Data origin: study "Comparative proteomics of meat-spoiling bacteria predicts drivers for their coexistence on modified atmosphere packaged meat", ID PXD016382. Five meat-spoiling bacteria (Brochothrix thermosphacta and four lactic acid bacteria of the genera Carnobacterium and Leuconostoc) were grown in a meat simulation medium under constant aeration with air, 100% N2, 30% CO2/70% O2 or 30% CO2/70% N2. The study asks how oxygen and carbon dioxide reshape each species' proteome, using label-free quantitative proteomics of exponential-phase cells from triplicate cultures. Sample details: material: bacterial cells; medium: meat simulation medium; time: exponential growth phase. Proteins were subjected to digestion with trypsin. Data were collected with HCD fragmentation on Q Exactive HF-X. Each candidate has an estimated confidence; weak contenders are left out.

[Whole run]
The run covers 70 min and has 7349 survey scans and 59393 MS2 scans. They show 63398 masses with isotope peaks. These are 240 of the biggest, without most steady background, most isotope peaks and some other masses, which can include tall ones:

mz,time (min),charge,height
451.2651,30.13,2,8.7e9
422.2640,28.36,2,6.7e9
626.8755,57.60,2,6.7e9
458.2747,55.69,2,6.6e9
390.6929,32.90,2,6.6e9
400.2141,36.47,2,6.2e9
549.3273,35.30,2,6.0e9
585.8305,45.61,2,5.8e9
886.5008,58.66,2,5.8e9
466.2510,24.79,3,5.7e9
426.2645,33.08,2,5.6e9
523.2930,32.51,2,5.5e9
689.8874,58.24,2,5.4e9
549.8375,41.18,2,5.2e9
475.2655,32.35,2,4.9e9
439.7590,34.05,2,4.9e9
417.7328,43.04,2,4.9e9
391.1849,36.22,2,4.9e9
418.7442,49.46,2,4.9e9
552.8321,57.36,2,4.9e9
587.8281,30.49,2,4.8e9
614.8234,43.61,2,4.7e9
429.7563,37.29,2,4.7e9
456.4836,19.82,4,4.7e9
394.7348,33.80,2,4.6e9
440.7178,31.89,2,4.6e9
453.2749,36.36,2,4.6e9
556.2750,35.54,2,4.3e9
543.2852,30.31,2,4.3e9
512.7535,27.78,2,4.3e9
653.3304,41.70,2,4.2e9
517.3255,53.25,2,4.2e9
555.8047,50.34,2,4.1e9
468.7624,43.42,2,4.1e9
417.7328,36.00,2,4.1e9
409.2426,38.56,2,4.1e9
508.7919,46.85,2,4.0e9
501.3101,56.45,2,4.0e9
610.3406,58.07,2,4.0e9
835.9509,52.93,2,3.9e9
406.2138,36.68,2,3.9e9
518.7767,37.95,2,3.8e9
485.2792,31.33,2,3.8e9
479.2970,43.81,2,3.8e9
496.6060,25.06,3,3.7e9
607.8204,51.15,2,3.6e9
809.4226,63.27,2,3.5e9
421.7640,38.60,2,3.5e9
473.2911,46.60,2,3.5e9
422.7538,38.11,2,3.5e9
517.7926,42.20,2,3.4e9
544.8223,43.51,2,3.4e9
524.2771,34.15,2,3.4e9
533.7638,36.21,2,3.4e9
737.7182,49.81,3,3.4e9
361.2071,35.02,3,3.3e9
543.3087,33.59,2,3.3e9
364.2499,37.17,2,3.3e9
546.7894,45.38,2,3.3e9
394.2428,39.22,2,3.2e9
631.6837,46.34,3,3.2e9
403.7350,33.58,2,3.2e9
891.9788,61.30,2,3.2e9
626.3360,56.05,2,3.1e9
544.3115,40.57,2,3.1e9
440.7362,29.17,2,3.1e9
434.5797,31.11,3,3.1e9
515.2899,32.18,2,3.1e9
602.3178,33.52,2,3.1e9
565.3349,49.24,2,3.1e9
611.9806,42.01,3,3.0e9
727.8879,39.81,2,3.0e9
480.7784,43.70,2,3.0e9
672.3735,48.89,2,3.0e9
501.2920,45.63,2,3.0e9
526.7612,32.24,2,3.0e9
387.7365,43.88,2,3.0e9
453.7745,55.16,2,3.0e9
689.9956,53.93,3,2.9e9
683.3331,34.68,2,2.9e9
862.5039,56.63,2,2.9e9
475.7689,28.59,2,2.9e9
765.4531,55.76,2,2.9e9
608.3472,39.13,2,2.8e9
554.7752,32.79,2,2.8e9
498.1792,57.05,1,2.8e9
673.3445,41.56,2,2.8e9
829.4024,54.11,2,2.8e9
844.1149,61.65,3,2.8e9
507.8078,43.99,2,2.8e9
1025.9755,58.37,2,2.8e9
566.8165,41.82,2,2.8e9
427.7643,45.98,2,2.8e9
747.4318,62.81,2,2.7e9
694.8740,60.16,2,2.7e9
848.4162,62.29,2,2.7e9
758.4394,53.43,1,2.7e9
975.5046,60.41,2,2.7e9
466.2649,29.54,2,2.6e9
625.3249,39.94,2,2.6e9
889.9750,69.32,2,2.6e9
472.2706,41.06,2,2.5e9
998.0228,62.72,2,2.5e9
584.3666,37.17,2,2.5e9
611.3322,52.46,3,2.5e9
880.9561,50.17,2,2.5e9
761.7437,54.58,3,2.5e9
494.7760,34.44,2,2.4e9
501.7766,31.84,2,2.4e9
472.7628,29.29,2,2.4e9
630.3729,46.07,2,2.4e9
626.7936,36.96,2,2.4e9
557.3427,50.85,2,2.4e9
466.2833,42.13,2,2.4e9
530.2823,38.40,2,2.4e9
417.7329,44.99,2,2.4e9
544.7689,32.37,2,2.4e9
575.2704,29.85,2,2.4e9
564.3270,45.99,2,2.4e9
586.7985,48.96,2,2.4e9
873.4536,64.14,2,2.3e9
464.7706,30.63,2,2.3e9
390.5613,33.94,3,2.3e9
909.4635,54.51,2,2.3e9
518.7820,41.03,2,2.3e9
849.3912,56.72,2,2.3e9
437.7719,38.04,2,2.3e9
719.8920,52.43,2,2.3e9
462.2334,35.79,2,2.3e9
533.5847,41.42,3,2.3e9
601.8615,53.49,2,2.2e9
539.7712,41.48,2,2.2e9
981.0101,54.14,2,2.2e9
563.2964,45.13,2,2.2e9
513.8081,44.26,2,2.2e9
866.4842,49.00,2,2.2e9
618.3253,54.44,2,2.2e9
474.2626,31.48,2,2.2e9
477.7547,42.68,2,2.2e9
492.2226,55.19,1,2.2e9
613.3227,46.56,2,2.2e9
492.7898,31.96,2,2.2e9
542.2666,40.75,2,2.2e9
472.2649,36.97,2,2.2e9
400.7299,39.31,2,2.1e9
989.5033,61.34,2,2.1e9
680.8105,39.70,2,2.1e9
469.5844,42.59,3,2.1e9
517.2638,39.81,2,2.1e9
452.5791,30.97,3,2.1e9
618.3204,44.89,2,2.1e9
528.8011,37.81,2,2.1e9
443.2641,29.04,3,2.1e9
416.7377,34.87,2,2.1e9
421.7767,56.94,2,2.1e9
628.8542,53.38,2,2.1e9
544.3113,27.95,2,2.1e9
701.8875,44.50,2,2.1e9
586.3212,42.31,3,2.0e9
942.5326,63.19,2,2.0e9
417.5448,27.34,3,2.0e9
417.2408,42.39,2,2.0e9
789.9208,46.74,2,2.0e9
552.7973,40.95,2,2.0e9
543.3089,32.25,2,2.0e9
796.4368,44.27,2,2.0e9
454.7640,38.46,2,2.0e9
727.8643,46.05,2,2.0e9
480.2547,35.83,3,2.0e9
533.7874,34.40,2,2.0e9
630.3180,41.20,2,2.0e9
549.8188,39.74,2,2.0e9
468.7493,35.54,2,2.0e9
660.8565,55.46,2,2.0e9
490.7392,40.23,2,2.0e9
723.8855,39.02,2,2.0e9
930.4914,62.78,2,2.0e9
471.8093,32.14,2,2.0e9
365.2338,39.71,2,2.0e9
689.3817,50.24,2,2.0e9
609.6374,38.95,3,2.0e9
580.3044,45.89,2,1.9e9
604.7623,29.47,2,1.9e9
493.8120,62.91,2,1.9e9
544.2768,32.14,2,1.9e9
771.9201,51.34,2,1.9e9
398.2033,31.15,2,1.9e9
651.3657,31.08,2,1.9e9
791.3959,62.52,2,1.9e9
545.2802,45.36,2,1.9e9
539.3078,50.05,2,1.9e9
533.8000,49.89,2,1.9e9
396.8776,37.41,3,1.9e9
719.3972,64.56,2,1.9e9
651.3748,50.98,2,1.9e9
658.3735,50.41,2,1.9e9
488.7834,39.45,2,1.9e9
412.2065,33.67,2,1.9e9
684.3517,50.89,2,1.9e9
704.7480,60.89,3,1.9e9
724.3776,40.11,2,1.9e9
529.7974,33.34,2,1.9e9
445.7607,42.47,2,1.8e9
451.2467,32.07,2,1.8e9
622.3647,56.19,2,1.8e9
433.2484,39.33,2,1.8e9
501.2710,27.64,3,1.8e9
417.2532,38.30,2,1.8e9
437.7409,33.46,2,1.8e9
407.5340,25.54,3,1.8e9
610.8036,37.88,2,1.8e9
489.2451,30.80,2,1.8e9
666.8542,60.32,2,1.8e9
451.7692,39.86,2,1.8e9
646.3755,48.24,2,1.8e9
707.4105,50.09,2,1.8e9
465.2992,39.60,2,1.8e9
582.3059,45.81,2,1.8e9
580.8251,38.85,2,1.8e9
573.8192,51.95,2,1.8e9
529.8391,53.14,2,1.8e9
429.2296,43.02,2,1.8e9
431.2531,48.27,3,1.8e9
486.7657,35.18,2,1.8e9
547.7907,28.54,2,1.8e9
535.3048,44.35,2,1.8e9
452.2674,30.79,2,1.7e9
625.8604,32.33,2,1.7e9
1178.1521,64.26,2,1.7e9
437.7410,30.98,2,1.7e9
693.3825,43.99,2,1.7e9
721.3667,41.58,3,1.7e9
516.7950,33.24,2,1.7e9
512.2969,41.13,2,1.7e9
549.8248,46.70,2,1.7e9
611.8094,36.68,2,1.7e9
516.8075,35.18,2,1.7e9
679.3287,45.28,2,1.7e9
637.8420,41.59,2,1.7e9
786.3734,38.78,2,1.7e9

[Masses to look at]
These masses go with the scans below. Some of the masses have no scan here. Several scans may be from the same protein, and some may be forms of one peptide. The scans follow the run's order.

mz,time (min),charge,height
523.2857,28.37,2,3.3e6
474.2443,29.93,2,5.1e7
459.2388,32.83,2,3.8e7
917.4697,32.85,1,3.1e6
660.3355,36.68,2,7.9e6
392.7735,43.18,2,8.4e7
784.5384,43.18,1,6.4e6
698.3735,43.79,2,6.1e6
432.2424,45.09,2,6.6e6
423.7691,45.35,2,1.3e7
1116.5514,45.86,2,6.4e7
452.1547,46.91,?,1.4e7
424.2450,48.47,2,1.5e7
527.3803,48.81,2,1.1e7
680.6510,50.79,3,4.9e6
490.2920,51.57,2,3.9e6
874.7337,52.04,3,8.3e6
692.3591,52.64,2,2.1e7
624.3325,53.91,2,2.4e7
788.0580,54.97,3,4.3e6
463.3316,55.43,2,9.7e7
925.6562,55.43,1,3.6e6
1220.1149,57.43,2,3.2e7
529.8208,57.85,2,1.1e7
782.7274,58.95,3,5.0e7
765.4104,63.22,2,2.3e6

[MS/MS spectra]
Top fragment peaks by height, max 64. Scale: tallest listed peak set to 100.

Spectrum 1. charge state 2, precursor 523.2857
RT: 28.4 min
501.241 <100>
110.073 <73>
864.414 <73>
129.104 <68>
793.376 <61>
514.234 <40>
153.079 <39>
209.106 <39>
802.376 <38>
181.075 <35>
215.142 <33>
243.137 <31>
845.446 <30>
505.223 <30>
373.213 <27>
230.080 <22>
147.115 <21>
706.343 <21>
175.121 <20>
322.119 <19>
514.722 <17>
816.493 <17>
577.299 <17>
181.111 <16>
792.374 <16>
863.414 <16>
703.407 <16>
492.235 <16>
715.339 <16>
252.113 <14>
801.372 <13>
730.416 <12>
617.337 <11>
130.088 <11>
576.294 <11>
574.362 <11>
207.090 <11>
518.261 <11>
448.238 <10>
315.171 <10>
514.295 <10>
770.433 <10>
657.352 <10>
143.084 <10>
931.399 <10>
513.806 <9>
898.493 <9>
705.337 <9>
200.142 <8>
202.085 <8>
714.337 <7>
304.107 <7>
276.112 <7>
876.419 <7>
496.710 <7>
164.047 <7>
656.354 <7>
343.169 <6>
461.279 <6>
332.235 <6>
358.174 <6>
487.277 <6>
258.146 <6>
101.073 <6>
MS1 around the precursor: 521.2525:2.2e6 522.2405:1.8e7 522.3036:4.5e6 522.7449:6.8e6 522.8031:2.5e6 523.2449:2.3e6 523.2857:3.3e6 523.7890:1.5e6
Assigned peaks:
y1-18 129.104
y1-17 130.088
y1 147.115
a2 202.085
b2 230.080
a3 315.171
y3 332.235
b3 343.169
y4 461.279
y5 574.362
y6 703.407
b6 714.337
y7 816.493
Putative IDs:
1) NDLEIEGKK (confidence 90%)
Source protein: lipoate--protein ligase (C122C_2003, A0A9Q3SV04)

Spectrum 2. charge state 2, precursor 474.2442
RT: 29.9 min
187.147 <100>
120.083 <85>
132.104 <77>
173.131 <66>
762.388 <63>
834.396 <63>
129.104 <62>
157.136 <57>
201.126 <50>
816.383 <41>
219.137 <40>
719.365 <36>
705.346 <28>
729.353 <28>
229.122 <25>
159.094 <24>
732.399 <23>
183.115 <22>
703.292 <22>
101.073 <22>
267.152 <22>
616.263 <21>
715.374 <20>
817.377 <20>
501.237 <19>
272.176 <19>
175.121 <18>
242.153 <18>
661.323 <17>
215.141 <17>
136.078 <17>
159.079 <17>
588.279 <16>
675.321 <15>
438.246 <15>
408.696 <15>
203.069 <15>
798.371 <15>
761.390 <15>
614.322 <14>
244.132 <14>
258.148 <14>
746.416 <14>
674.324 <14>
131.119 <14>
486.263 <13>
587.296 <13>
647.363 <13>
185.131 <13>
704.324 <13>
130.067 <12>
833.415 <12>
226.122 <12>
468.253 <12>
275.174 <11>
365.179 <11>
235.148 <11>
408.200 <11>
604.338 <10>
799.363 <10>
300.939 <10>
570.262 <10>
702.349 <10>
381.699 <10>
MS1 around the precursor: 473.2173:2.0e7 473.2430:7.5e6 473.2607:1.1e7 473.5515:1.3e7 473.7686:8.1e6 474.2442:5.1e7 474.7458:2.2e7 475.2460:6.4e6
Assigned peaks:
imm(Q) 101.073
y1 132.104
a2 201.126
y2 219.137
b2 229.122
b6^2 365.179
b7^2 408.696
b4-18 468.253
b4 486.263
internal DKEQ 501.237
b5 614.322
y6 719.365
b6 729.353
b7-18 798.371
b7-17 799.363
b7 816.383
y7-17 817.377
y7 834.396
Putative IDs:
1) LDKEQDSI (confidence 99%)
Source protein: Adenine-specific methyltransferase (C122C_0839, A0A9Q3SZE5)

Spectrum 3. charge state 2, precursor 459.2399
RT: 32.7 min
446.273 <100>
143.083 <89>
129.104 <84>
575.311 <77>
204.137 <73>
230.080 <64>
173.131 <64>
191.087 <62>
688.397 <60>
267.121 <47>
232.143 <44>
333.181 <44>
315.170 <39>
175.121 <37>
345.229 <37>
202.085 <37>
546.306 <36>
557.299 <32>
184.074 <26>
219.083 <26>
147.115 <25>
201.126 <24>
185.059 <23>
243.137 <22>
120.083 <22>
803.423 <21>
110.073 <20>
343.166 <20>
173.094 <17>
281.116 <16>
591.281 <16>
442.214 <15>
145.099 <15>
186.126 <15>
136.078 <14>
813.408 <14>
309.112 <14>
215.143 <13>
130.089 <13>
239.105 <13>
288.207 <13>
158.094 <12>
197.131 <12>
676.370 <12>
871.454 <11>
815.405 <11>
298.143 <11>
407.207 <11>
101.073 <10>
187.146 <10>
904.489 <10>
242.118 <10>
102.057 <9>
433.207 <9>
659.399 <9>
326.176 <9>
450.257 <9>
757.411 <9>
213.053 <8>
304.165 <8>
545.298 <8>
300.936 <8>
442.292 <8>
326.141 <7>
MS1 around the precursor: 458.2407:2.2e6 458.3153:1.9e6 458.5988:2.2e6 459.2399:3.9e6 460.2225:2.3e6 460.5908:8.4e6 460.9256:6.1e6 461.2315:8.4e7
Relative to scan 1, the neutral mass is about 128.09 Da lighter. Shared peaks include scan 1's b2, b3 and y1. Moved by the same mass: scan 1's y3 to 204.137 (y2 here), y4 to 333.181 (y3 here), y6 to 575.311 (y5 here), y7 to 688.397 (y6 here).
Assigned peaks:
imm(E) 102.057
y1-18 129.104
y1-17 130.089
y1 147.115
y2-18 186.126
a2 202.085
y2 204.137
b2-17 213.053
b2 230.080
a3 315.170
b3-17 326.141
y3 333.181
b3 343.166
y5-18 557.299
y5 575.311
y6 688.397
y7 803.423
Putative IDs:
1) NDLEIEGK (confidence 99%)
Source protein: lipoate--protein ligase (C122C_2003, A0A9Q3SV04)

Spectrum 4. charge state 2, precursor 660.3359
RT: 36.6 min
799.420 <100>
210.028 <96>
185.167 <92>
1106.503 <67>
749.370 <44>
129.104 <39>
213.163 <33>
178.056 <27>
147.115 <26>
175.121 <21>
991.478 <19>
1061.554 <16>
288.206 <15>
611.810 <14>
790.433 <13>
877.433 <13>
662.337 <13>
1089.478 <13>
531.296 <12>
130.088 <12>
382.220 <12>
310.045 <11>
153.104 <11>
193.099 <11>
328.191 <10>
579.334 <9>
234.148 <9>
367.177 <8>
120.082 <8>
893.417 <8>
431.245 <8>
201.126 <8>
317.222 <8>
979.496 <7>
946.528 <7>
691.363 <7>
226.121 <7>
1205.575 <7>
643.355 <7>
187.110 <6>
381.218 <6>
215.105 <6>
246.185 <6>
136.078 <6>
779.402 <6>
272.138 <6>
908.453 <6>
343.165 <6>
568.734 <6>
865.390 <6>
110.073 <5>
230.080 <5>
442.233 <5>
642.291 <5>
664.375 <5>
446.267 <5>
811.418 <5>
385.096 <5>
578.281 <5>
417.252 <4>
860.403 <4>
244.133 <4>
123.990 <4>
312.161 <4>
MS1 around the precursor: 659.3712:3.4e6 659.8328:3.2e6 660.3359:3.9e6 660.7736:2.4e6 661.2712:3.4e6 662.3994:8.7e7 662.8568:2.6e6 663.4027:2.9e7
Assigned peaks:
y1 175.121
a2 185.167
b2 213.163
y2 288.206
b3 328.191
y3 417.252
b4 442.233
y4 531.296
y5 662.337
y6 749.370
y7-17 860.403
y7 877.433
y8 991.478
y9-17 1089.478
y9 1106.503
y10 1205.575
Putative IDs:
1) IVDNQSMNELR picked at isotope +1 (confidence 99%)
Source protein: ABC transporter (ATP-binding protein) (C122C_1355, A0ABM9V7W2)

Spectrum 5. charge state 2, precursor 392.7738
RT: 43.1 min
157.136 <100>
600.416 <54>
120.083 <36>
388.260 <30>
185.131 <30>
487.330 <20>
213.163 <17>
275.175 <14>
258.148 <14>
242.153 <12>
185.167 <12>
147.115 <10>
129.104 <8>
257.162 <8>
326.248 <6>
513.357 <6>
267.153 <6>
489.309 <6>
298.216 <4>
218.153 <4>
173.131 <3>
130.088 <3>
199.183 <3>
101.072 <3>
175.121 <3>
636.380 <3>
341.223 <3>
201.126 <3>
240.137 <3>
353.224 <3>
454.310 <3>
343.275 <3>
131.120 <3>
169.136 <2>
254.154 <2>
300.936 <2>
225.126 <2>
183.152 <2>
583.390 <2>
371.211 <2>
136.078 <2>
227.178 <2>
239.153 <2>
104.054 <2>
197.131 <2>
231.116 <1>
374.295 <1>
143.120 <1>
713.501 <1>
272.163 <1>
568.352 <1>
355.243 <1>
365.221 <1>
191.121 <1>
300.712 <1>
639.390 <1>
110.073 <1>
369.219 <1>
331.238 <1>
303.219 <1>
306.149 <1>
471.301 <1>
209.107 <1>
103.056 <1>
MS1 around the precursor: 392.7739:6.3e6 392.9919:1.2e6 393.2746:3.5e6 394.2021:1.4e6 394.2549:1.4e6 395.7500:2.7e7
Assigned peaks:
imm(Q) 101.072
y1-18 129.104
y1-17 130.088
y1 147.115
a2 157.136
b2 185.131
internal LV-28 185.167
internal IL-28 199.183
internal LV 213.163
internal IL 227.178
internal LQ 242.153
y2-18 257.162
y2-17 258.148
y2 275.175
b3 298.216
y5^2 300.712
internal ILV 326.248
internal VLQ 341.223
y3 388.260
internal LVLQ 454.310
y4 487.330
y5-17 583.390
y5 600.416
y6 713.501
Putative IDs:
1) AILVLQK (confidence 99%)
Source protein: Adenine-specific methyltransferase (C122C_0839, A0A9Q3SZE5)

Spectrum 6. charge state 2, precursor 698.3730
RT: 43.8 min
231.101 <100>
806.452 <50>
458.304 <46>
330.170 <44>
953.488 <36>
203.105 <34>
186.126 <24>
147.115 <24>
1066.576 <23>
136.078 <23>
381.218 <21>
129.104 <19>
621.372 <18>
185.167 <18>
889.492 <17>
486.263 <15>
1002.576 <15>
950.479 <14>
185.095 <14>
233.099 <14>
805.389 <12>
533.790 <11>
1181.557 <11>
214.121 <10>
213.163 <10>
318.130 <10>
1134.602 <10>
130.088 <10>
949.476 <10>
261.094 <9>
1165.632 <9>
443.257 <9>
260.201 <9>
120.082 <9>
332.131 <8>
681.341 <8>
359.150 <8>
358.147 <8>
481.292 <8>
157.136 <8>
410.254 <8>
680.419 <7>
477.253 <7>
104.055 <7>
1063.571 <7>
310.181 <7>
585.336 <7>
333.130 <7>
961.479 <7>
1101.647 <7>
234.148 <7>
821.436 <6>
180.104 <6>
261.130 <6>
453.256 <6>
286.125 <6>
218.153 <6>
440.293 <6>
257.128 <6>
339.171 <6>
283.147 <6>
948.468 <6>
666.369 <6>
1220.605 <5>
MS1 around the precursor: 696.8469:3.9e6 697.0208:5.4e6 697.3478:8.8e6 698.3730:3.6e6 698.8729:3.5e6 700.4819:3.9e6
Assigned peaks:
imm(M) 104.055
y1-18 129.104
y1-17 130.088
imm(Y) 136.078
y1 147.115
internal VL-28 185.167
a2 203.105
internal VL 213.163
b2 231.101
y2 260.201
internal LM(+15.99) 261.130
b3 330.170
internal M(+15.99)GQ 333.130
y4-18 440.293
b4 443.257
y4 458.304
y8^2 477.253
y9^2 533.790
y5 621.372
precursor-64^2 666.369
y7 806.452
y8-64 889.492
y8 953.488
y9-64 1002.576
y9 1066.576
y10-64 1101.647
Putative IDs:
1) TEVLM(+15.99)GQYPTLK (confidence 99%)
Source protein: Adenine-specific methyltransferase (C122C_0839, A0A9Q3SZE5)

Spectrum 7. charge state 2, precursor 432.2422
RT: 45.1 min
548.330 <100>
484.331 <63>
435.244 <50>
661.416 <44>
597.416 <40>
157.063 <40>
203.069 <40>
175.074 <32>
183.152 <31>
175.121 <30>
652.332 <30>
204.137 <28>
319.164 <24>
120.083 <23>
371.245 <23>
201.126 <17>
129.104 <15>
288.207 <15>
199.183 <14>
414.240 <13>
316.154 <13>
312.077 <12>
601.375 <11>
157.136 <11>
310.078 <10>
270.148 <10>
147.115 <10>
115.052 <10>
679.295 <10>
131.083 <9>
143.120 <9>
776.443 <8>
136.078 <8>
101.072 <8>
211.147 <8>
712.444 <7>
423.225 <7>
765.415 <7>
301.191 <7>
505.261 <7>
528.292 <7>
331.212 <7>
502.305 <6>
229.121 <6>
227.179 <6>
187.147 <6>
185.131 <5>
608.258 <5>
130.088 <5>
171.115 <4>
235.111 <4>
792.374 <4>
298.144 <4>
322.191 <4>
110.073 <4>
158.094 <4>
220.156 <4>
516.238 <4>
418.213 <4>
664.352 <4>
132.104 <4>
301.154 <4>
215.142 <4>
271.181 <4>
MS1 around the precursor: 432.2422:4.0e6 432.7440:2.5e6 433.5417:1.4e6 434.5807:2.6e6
Assigned peaks:
y1-17 158.094
a2 175.074
y1 175.121
b2 203.069
y2-17 271.181
y2 288.207
b3-18 298.144
b3 316.154
y5^2 331.212
y3-64 371.245
y3-17 418.213
y3 435.244
y4-64 484.331
y4 548.330
y5-64 597.416
y5 661.416
y6-64 712.444
y6 776.443
Putative IDs:
1) SDILM(+15.99)LR (confidence 99%)
Source protein: lipoate--protein ligase (C122C_2003, A0A9Q3SV04)

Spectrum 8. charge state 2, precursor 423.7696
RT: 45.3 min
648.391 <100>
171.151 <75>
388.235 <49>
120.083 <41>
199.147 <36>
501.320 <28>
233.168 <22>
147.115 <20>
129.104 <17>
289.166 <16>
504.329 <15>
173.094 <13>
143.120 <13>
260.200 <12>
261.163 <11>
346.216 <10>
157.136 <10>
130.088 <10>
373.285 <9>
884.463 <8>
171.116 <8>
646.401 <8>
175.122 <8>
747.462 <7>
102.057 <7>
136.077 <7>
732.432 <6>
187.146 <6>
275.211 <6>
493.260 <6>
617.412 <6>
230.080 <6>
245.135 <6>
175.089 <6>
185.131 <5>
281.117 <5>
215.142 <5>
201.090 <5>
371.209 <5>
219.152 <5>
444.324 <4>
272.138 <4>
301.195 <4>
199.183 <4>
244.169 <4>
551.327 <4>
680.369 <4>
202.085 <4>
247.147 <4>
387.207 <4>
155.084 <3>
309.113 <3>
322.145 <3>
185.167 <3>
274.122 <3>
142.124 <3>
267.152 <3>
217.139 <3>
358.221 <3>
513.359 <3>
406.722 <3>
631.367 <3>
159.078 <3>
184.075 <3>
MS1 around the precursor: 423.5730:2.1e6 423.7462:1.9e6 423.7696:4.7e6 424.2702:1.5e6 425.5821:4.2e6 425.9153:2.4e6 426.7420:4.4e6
Assigned peaks:
imm(F) 120.083
a2 171.151
y1 175.122
b2 199.147
internal VF-28 219.152
internal FI-28 233.168
internal VF 247.147
internal FI 261.163
y3-17 272.138
y3 289.166
b3 346.216
y4-17 371.209
y4 388.235
y5 501.320
y6-17 631.367
y6 648.391
y7 747.462
Putative IDs:
1) VVFIVGGR (confidence 99%)
Source protein: ABC transporter (ATP-binding protein) (C122C_1355, A0ABM9V7W2)

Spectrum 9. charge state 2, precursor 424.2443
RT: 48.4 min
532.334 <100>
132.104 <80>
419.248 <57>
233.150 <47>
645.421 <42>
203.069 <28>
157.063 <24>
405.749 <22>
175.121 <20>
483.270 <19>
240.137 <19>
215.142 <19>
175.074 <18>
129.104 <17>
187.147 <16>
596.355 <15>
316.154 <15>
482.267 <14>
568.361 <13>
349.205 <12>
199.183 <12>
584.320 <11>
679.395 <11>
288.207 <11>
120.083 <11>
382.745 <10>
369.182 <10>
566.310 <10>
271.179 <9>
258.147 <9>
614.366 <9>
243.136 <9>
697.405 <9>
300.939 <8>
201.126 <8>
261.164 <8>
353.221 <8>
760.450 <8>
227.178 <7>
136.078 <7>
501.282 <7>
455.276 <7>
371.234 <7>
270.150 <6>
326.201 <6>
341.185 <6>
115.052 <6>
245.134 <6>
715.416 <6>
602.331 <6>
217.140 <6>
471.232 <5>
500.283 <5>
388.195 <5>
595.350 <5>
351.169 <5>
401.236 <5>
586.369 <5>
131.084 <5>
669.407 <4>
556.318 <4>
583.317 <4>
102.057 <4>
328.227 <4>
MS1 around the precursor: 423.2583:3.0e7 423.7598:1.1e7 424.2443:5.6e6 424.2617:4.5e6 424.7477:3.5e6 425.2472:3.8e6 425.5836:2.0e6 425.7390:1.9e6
Against scan 7, the neutral mass is about 16.00 Da lighter. The peaks in common include scan 7's b2, b3, y1 and y2. Shifted by that mass: scan 7's y3 to 419.248, y4 to 532.334, y5 to 645.421, y6 to 760.450.
Assigned peaks:
a2 175.074
y1 175.121
b2 203.069
y2-17 271.179
y2 288.207
b3 316.154
y3-18 401.236
y3 419.248
y4 532.334
y5 645.421
y6 760.450
Putative IDs:
1) SDILMLR (confidence 99%)
Source protein: lipoate--protein ligase (C122C_2003, A0A9Q3SV04)

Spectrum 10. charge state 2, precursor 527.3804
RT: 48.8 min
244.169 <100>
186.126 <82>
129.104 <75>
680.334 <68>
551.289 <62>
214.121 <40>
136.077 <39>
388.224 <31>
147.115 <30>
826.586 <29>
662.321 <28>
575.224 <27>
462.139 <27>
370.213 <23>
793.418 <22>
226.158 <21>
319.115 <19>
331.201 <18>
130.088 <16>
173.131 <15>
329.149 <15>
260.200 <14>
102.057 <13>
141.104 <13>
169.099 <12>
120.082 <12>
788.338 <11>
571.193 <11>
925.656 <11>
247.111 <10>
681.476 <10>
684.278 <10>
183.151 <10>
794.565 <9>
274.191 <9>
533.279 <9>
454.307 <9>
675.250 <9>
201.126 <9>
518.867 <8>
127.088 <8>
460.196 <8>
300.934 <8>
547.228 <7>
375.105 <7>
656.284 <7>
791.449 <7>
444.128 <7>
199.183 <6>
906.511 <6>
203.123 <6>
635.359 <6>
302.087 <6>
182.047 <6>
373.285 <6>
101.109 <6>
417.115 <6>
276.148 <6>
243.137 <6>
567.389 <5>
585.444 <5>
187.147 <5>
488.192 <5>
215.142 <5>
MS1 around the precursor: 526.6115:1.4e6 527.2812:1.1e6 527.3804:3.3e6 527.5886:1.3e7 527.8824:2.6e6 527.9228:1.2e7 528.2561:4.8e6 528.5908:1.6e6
Assigned peaks:
a1 101.109
y1-18 129.104
y1-17 130.088
y1 147.115
b4-18^2 226.158
y2 260.200
y3 373.285
precursor-17^2 518.867
y5 585.444
b6 681.476
b7 794.565
y7 826.586
y8 925.656
Putative IDs:
1) KVLQLVILK (confidence 90%)
Source protein: Adenine-specific methyltransferase (C122C_0839, A0A9Q3SZE5)

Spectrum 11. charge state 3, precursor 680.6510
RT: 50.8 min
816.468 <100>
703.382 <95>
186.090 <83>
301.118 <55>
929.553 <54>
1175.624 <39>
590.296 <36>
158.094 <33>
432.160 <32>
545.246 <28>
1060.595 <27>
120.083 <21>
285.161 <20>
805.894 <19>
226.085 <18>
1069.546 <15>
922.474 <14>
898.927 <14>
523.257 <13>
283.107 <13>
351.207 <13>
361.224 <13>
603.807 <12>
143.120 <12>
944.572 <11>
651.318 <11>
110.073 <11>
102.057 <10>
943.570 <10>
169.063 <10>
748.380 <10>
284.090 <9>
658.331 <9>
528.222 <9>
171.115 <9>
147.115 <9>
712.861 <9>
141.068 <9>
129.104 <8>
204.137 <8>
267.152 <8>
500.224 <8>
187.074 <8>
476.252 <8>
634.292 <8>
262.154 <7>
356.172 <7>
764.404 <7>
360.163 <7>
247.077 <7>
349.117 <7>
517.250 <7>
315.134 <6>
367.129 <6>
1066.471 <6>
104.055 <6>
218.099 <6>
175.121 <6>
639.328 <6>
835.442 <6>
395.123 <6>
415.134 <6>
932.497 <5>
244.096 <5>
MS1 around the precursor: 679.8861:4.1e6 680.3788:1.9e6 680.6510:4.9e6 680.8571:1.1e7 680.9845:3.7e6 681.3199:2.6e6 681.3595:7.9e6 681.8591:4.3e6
Assigned peaks:
a1 102.057
imm(H) 110.073
imm(F) 120.083
y1-18 129.104
y1 147.115
b2-18 226.085
b2 244.096
b3-18 283.107
b3-17 284.090
b3 301.118
y3 351.207
y5 523.257
y11^2 603.807
y6-17 634.292
y12^2 639.328
y6 651.318
y13^2 712.861
y14^2 748.380
y7 764.404
y15^2 805.894
y8 835.442
y17^2 898.927
y9 922.474
y10 1069.546
Putative IDs:
1) ENGEDAFAHFSAIQGDGFK (confidence 75%)

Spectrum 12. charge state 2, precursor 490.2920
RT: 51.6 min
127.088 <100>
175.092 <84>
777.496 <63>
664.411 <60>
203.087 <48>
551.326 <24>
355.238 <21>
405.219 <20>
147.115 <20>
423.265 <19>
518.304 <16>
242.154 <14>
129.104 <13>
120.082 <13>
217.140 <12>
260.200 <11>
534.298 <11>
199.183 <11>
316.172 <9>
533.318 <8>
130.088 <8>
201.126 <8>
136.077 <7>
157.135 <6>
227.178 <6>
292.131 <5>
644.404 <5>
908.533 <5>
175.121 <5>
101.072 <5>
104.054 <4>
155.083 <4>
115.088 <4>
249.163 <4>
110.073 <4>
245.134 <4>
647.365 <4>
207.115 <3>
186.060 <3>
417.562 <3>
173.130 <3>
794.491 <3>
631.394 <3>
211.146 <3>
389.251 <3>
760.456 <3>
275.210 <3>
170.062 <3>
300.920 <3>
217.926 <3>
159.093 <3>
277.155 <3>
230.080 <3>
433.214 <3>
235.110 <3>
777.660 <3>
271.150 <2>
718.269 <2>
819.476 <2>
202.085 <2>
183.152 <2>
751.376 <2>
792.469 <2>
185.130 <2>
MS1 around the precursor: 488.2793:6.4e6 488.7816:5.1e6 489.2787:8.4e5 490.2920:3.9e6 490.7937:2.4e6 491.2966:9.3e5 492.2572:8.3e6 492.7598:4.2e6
Assigned peaks:
imm(M) 104.054
imm(F) 120.082
y1-18 129.104
y1-17 130.088
y1 147.115
a2 175.092
b2 203.087
internal MI-28 217.140
internal MI 245.134
y2 260.200
b3 316.172
y6^2 389.251
internal FEK 405.219
internal IFEK 518.304
y5 664.411
y6 777.496
y7 908.533
Putative IDs:
1) AMIFEKLK (confidence 70%)
Source protein: Type 2 lantipeptide synthetase LanM (CNY62_11985, A0A1D2KZQ3, Brochothrix thermosphacta), if the peptide is right

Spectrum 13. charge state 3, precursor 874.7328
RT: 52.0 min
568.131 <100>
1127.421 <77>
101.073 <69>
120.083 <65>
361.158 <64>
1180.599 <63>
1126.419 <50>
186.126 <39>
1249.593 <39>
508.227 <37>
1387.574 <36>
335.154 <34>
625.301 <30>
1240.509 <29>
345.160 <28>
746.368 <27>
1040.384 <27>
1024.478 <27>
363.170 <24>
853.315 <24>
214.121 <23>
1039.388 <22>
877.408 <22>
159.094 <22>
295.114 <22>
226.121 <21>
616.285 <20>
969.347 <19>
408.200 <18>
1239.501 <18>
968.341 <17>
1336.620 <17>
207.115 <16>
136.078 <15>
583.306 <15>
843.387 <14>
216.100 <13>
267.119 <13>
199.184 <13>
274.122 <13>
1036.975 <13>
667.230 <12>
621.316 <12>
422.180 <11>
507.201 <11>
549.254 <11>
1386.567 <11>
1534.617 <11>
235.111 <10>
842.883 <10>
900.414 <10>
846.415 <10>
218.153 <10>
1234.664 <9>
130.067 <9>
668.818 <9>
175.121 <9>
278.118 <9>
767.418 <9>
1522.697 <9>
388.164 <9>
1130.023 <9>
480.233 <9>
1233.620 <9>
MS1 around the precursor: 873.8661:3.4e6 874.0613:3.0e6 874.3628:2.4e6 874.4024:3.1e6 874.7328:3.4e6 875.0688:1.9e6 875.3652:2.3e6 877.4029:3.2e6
Assigned peaks:
imm(Q) 101.073
imm(F) 120.083
imm(Y) 136.078
imm(W) 159.094
a2 207.115
y2 218.153
b2 235.111
b3-18 345.160
b3 363.170
internal SWN 388.164
b4 549.254
y5 583.306
y10^2 625.301
y11^2 668.818
y6 746.368
y14^2 843.387
y7 877.408
y15^2 900.414
y8 1024.478
y17^2 1036.975
y10 1249.593
y11 1336.620
y13 1522.697
Putative IDs:
1) FSQWSWNYGQ(+0.98)SPQFMYNNHAK picked at isotope +1 (confidence 70%)
2) FSQWSWN(+0.98)YGQSPQFMYNNHAK picked at isotope +1 (confidence 15%)
3) FSQWSWNYGQSPQFMYNNHAK picked at isotope +2 (confidence 5%)
Source protein: lipoate--protein ligase (C122C_2003, A0A9Q3SV04)

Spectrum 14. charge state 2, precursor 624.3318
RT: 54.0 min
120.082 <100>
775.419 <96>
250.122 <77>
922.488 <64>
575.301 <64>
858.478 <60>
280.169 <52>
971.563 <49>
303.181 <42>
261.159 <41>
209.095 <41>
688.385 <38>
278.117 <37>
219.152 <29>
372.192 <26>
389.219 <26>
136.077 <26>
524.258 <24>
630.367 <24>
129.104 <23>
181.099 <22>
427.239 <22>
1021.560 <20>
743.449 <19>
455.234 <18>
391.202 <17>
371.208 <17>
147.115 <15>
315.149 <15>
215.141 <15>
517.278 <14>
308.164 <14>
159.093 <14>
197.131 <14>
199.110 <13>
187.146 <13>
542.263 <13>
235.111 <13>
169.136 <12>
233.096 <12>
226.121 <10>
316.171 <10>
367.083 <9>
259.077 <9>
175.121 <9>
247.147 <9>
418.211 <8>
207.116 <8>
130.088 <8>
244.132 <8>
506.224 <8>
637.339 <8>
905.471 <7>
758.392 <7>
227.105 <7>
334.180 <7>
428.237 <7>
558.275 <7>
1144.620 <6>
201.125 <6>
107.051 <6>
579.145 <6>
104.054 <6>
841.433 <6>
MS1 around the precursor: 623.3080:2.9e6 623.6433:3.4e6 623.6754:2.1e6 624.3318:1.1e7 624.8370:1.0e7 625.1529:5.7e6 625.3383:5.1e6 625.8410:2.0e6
Assigned peaks:
imm(F) 120.082
y1-18 129.104
y1-17 130.088
y1 147.115
imm(W) 159.093
internal PV-28 169.136
internal PV 197.131
a2 199.110
internal SL 201.125
internal FS-28 207.116
b2-18 209.095
internal VF-28 219.152
b2 227.105
internal FS 235.111
y2-17 244.132
internal VF 247.147
y2 261.159
b3-18 308.164
internal WQ 315.149
internal VFS-18 316.171
internal VFS 334.180
y3-18 371.208
y3-17 372.192
y3 389.219
internal LWQ 428.237
b4-18 455.234
b5-18 542.263
y4-17 558.275
y4 575.301
y5 688.385
y6-17 758.392
y6 775.419
b7-18 841.433
y7 922.488
y8 1021.560
Putative IDs:
1) EPVFSLWQNK (confidence 99%)
Source protein: lipoate--protein ligase (C122C_2003, A0A9Q3SV04)

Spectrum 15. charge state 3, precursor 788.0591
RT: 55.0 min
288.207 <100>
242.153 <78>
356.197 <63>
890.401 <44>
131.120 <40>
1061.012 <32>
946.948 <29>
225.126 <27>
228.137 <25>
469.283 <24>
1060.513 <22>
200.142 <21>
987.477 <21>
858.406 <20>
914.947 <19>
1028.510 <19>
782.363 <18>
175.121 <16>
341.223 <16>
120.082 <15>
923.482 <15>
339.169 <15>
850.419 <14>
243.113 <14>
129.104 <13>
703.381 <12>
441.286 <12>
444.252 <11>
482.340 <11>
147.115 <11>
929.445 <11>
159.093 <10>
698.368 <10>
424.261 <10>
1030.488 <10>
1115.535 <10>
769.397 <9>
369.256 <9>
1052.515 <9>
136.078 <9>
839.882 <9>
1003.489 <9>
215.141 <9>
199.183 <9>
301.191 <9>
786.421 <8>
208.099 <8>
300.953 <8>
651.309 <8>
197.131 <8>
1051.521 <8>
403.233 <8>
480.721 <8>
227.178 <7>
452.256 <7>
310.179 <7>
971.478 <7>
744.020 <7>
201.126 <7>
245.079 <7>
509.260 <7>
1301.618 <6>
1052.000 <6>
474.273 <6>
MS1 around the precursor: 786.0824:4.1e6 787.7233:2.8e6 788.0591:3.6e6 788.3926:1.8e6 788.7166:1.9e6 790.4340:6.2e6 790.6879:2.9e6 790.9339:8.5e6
Assigned peaks:
imm(F) 120.082
imm(W) 159.093
y1 175.121
internal IT-18 197.131
internal LI-28 199.183
internal NL-28 200.142
internal IT 215.141
b2-17 225.126
internal LI 227.178
internal NL 228.137
b2 242.153
internal QN 243.113
y2 288.207
b3-17 339.169
internal NLI 341.223
b3 356.197
y3 403.233
a4 441.286
b4-17 452.256
b4 469.283
y4 474.273
y10^2 651.309
y6 703.381
y12^2 782.363
y7-64 786.421
y13^2 839.882
y7 850.419
y14-64^2 858.406
y14^2 890.401
y15-64^2 914.947
y8-64 923.482
y15^2 946.948
y8 987.477
y16^2 1003.489
y17-64^2 1028.510
y17-17^2 1052.000
y17^2 1060.513
y17^2 M+1 1061.012
y9 1115.535
y10 1301.618
Putative IDs:
1) IQNLITDFDWQHM(+15.99)TQADLR picked at isotope +1 (confidence 99%)
Source protein: Adenine-specific methyltransferase (C122C_0839, A0A9Q3SZE5)

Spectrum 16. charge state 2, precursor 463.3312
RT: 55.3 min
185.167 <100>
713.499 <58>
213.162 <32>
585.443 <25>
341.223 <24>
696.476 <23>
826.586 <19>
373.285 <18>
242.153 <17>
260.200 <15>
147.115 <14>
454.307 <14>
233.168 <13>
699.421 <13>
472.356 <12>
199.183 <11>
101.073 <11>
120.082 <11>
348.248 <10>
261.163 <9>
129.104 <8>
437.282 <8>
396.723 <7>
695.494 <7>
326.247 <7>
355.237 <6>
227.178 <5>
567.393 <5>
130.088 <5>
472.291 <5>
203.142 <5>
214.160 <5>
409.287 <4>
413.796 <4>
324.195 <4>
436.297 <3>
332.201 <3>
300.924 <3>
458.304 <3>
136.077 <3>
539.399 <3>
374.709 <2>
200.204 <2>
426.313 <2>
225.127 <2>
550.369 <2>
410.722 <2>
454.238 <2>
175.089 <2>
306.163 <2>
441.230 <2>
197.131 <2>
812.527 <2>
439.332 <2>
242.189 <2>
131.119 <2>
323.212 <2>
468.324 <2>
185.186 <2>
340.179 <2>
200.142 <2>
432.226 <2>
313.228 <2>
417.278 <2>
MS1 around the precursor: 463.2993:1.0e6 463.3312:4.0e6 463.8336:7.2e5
Compared with scan 10, this peptide measures about 128.10 Da lighter. The peaks in common include scan 10's y1, y2, y3, y5 and y7.
Assigned peaks:
imm(Q) 101.073
y1-18 129.104
y1-17 130.088
y1 147.115
a2 185.167
internal IL-28 199.183
b2 213.162
internal LQ-28 214.160
internal IL 227.178
internal LQ 242.153
y2-18 242.189
y2 260.200
a3 313.228
b3-18 323.212
b3-17 324.195
internal LVI 326.247
b3 341.223
internal LQL 355.237
y3 373.285
y7^2 413.796
a4 426.313
b4-18 436.297
b4-17 437.282
internal LVIL 439.332
b4 454.307
y4 472.356
y5 585.443
y6-17 696.476
y6 713.499
y7 826.586
Putative IDs:
1) VLQLVILK (confidence 99%)
Source protein: Adenine-specific methyltransferase (C122C_0839, A0A9Q3SZE5)

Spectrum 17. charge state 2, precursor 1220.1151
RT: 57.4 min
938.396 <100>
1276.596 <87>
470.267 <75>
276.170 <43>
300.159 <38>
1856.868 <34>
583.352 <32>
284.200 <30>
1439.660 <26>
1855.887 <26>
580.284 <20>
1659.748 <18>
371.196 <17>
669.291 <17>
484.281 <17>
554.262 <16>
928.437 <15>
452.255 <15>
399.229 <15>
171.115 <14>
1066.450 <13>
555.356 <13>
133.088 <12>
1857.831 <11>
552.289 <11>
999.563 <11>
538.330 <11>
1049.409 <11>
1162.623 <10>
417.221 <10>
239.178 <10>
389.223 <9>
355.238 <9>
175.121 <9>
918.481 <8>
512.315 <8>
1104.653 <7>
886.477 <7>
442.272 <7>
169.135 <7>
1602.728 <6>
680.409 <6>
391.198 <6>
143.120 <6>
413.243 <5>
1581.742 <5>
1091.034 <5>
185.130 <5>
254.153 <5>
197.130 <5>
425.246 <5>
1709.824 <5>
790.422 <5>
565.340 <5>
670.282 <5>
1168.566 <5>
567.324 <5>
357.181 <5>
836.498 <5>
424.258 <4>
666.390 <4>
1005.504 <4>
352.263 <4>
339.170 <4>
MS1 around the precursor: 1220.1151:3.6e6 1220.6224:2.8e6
Assigned peaks:
a2 143.120
internal PV-28 169.135
b2 171.115
y1 175.121
internal IA 185.130
internal PV 197.130
internal PVG 254.153
y2 276.170
b3 284.200
internal IAD 300.159
b4 355.238
y3 391.198
internal VIAD 399.229
internal IADL 413.243
internal PVGY 417.221
internal DLPV 425.246
a5 442.272
b5-18 452.255
b5 470.267
y4 554.262
a6 555.356
b6-18 565.340
internal PVGYY 580.284
b6 583.352
y5 669.291
b7 680.409
b9 836.498
y16^2 928.437
y8 938.396
b10 999.563
y9 1066.450
b11 1162.623
y11 1276.596
y12 1439.660
y13 1602.728
y14 1659.748
y16 1855.887
Putative IDs:
1) AVIADLPVGYYPIQPGDDYDTR picked at isotope +1 (confidence 99%)
Source protein: Adenine-specific methyltransferase (C122C_0839, A0A9Q3SZE5)

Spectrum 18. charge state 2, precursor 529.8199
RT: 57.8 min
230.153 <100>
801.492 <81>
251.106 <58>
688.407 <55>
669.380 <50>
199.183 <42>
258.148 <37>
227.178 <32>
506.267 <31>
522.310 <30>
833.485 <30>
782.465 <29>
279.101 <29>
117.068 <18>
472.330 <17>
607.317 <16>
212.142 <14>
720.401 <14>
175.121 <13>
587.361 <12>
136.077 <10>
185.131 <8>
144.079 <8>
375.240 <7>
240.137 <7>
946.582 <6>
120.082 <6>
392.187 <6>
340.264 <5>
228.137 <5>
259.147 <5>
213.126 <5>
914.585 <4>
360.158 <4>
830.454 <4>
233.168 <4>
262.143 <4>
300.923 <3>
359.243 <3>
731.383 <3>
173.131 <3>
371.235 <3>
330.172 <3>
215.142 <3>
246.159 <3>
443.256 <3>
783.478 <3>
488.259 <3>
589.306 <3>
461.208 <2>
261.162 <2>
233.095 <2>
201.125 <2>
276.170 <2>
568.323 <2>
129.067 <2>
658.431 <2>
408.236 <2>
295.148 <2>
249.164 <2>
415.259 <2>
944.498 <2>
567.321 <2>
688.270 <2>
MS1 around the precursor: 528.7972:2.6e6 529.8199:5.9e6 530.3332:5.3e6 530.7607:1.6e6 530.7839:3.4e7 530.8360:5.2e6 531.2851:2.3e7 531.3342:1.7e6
Assigned peaks: nothing assigned
Putative IDs: no confident match

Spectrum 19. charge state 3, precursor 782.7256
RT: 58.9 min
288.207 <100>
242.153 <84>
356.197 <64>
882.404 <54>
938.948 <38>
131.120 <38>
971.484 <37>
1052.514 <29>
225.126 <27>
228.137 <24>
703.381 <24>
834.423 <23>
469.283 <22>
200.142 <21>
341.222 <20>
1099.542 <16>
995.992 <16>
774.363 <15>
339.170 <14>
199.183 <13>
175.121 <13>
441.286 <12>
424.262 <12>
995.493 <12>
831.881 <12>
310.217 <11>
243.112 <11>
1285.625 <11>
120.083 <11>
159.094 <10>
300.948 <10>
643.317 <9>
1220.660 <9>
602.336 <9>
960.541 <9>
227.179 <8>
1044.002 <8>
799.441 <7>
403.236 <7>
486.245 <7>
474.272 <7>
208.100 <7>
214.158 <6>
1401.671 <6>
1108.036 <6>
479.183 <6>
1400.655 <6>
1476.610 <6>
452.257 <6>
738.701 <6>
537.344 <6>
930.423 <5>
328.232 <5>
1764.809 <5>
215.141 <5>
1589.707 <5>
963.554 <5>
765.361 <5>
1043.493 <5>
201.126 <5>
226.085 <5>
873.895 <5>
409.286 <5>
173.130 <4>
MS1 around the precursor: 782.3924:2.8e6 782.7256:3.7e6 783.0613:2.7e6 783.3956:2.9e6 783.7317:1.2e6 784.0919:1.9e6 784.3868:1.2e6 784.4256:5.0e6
Assigned peaks:
imm(F) 120.083
imm(W) 159.094
y1 175.121
internal LI-28 199.183
internal NL-28 200.142
a2 214.158
internal IT 215.141
b2-17 225.126
internal LI 227.179
internal NL 228.137
b2 242.153
internal QN 243.112
y2 288.207
b3-17 339.170
internal NLI 341.222
b3 356.197
y3 403.236
a4 441.286
b4-17 452.257
b4 469.283
y4 474.272
internal TDFD 479.183
y8^2 486.245
y5 602.336
y10^2 643.317
y6 703.381
y12-18^2 765.361
y12^2 774.363
y13^2 831.881
y7 834.423
y14-17^2 873.895
y14^2 882.404
y15^2 938.948
y8 971.484
y16^2 995.493
y16^2 M+1 995.992
y17-17^2 1044.002
y17^2 1052.514
y9 1099.542
y18-17^2 1108.036
y10 1285.625
y11 1400.655
Putative IDs:
1) IQNLITDFDWQHMTQADLR picked at isotope +1 (confidence 99%)
Source protein: Adenine-specific methyltransferase (C122C_0839, A0A9Q3SZE5)

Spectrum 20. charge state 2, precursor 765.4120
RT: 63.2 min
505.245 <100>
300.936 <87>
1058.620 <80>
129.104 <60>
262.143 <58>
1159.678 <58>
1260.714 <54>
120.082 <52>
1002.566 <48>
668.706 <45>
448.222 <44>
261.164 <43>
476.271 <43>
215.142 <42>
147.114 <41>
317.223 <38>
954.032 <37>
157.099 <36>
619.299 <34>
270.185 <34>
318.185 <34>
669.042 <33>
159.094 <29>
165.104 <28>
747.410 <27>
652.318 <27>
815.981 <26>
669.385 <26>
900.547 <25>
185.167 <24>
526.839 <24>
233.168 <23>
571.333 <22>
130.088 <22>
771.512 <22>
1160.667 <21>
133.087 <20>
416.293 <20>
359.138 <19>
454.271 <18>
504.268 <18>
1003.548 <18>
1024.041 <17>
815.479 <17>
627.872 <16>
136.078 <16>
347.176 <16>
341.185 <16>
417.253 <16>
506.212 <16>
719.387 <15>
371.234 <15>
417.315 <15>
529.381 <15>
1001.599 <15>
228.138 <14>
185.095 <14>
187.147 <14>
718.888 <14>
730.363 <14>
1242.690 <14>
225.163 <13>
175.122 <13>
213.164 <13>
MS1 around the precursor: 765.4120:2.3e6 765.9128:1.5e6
Assigned peaks: nothing assigned
Putative IDs: unknown

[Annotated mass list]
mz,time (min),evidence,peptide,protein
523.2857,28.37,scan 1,NDLEIEGKK,lipoate--protein ligase (A0A9Q3SV04)
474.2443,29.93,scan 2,LDKEQDSI,Adenine-specific methyltransferase (A0A9Q3SZE5)
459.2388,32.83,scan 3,NDLEIEGK,lipoate--protein ligase (A0A9Q3SV04)
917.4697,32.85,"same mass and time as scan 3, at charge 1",NDLEIEGK,lipoate--protein ligase (A0A9Q3SV04)
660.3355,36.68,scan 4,IVDNQSMNELR picked at isotope +1,ABC transporter (ATP-binding protein) (A0ABM9V7W2)
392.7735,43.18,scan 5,AILVLQK,Adenine-specific methyltransferase (A0A9Q3SZE5)
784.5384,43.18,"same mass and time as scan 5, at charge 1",AILVLQK,Adenine-specific methyltransferase (A0A9Q3SZE5)
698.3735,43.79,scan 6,TEVLM(+15.99)GQYPTLK,Adenine-specific methyltransferase (A0A9Q3SZE5)
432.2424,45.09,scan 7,SDILM(+15.99)LR,lipoate--protein ligase (A0A9Q3SV04)
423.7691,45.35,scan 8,VVFIVGGR,ABC transporter (ATP-binding protein) (A0ABM9V7W2)
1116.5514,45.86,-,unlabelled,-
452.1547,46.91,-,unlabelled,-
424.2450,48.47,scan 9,SDILMLR,lipoate--protein ligase (A0A9Q3SV04)
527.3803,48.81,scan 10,KVLQLVILK,Adenine-specific methyltransferase (A0A9Q3SZE5)
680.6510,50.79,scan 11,ENGEDAFAHFSAIQGDGFK (uncertain),-
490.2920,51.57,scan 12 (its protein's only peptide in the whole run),AMIFEKLK (uncertain),"Type 2 lantipeptide synthetase LanM (A0A1D2KZQ3), if the peptide is right (rests on one peptide)"
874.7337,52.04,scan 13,FSQWSWNYGQ(+0.98)SPQFMYNNHAK picked at isotope +1 (uncertain),lipoate--protein ligase (A0A9Q3SV04)
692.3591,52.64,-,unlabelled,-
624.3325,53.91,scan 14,EPVFSLWQNK,lipoate--protein ligase (A0A9Q3SV04)
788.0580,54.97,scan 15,IQNLITDFDWQHM(+15.99)TQADLR picked at isotope +1,Adenine-specific methyltransferase (A0A9Q3SZE5)
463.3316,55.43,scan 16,VLQLVILK,Adenine-specific methyltransferase (A0A9Q3SZE5)
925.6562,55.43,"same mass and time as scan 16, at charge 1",VLQLVILK,Adenine-specific methyltransferase (A0A9Q3SZE5)
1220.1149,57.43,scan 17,AVIADLPVGYYPIQPGDDYDTR picked at isotope +1,Adenine-specific methyltransferase (A0A9Q3SZE5)
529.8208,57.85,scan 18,unlabelled,-
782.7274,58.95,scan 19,IQNLITDFDWQHMTQADLR picked at isotope +1,Adenine-specific methyltransferase (A0A9Q3SZE5)
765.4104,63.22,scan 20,unlabelled,-

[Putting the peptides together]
- Scans 1, 3, 7, 9, 13 and 14: 5 peptides of lipoate--protein ligase (C122C_2003, A0A9Q3SV04). These scans cover residues 29-38, 122-130, 222-228 and 232-252 of its 336 residues.
- Scans 2, 5, 6, 10, 15, 16, 17 and 19: 7 peptides of Adenine-specific methyltransferase (C122C_0839, A0A9Q3SZE5). These scans cover residues 59-86, 194-215, 287-293, 300-311 and 329-336 of its 336 residues.
- Scans 4 and 8: 2 peptides of ABC transporter (ATP-binding protein) (C122C_1355, A0ABM9V7W2). These scans cover residues 201-219 of its 250 residues.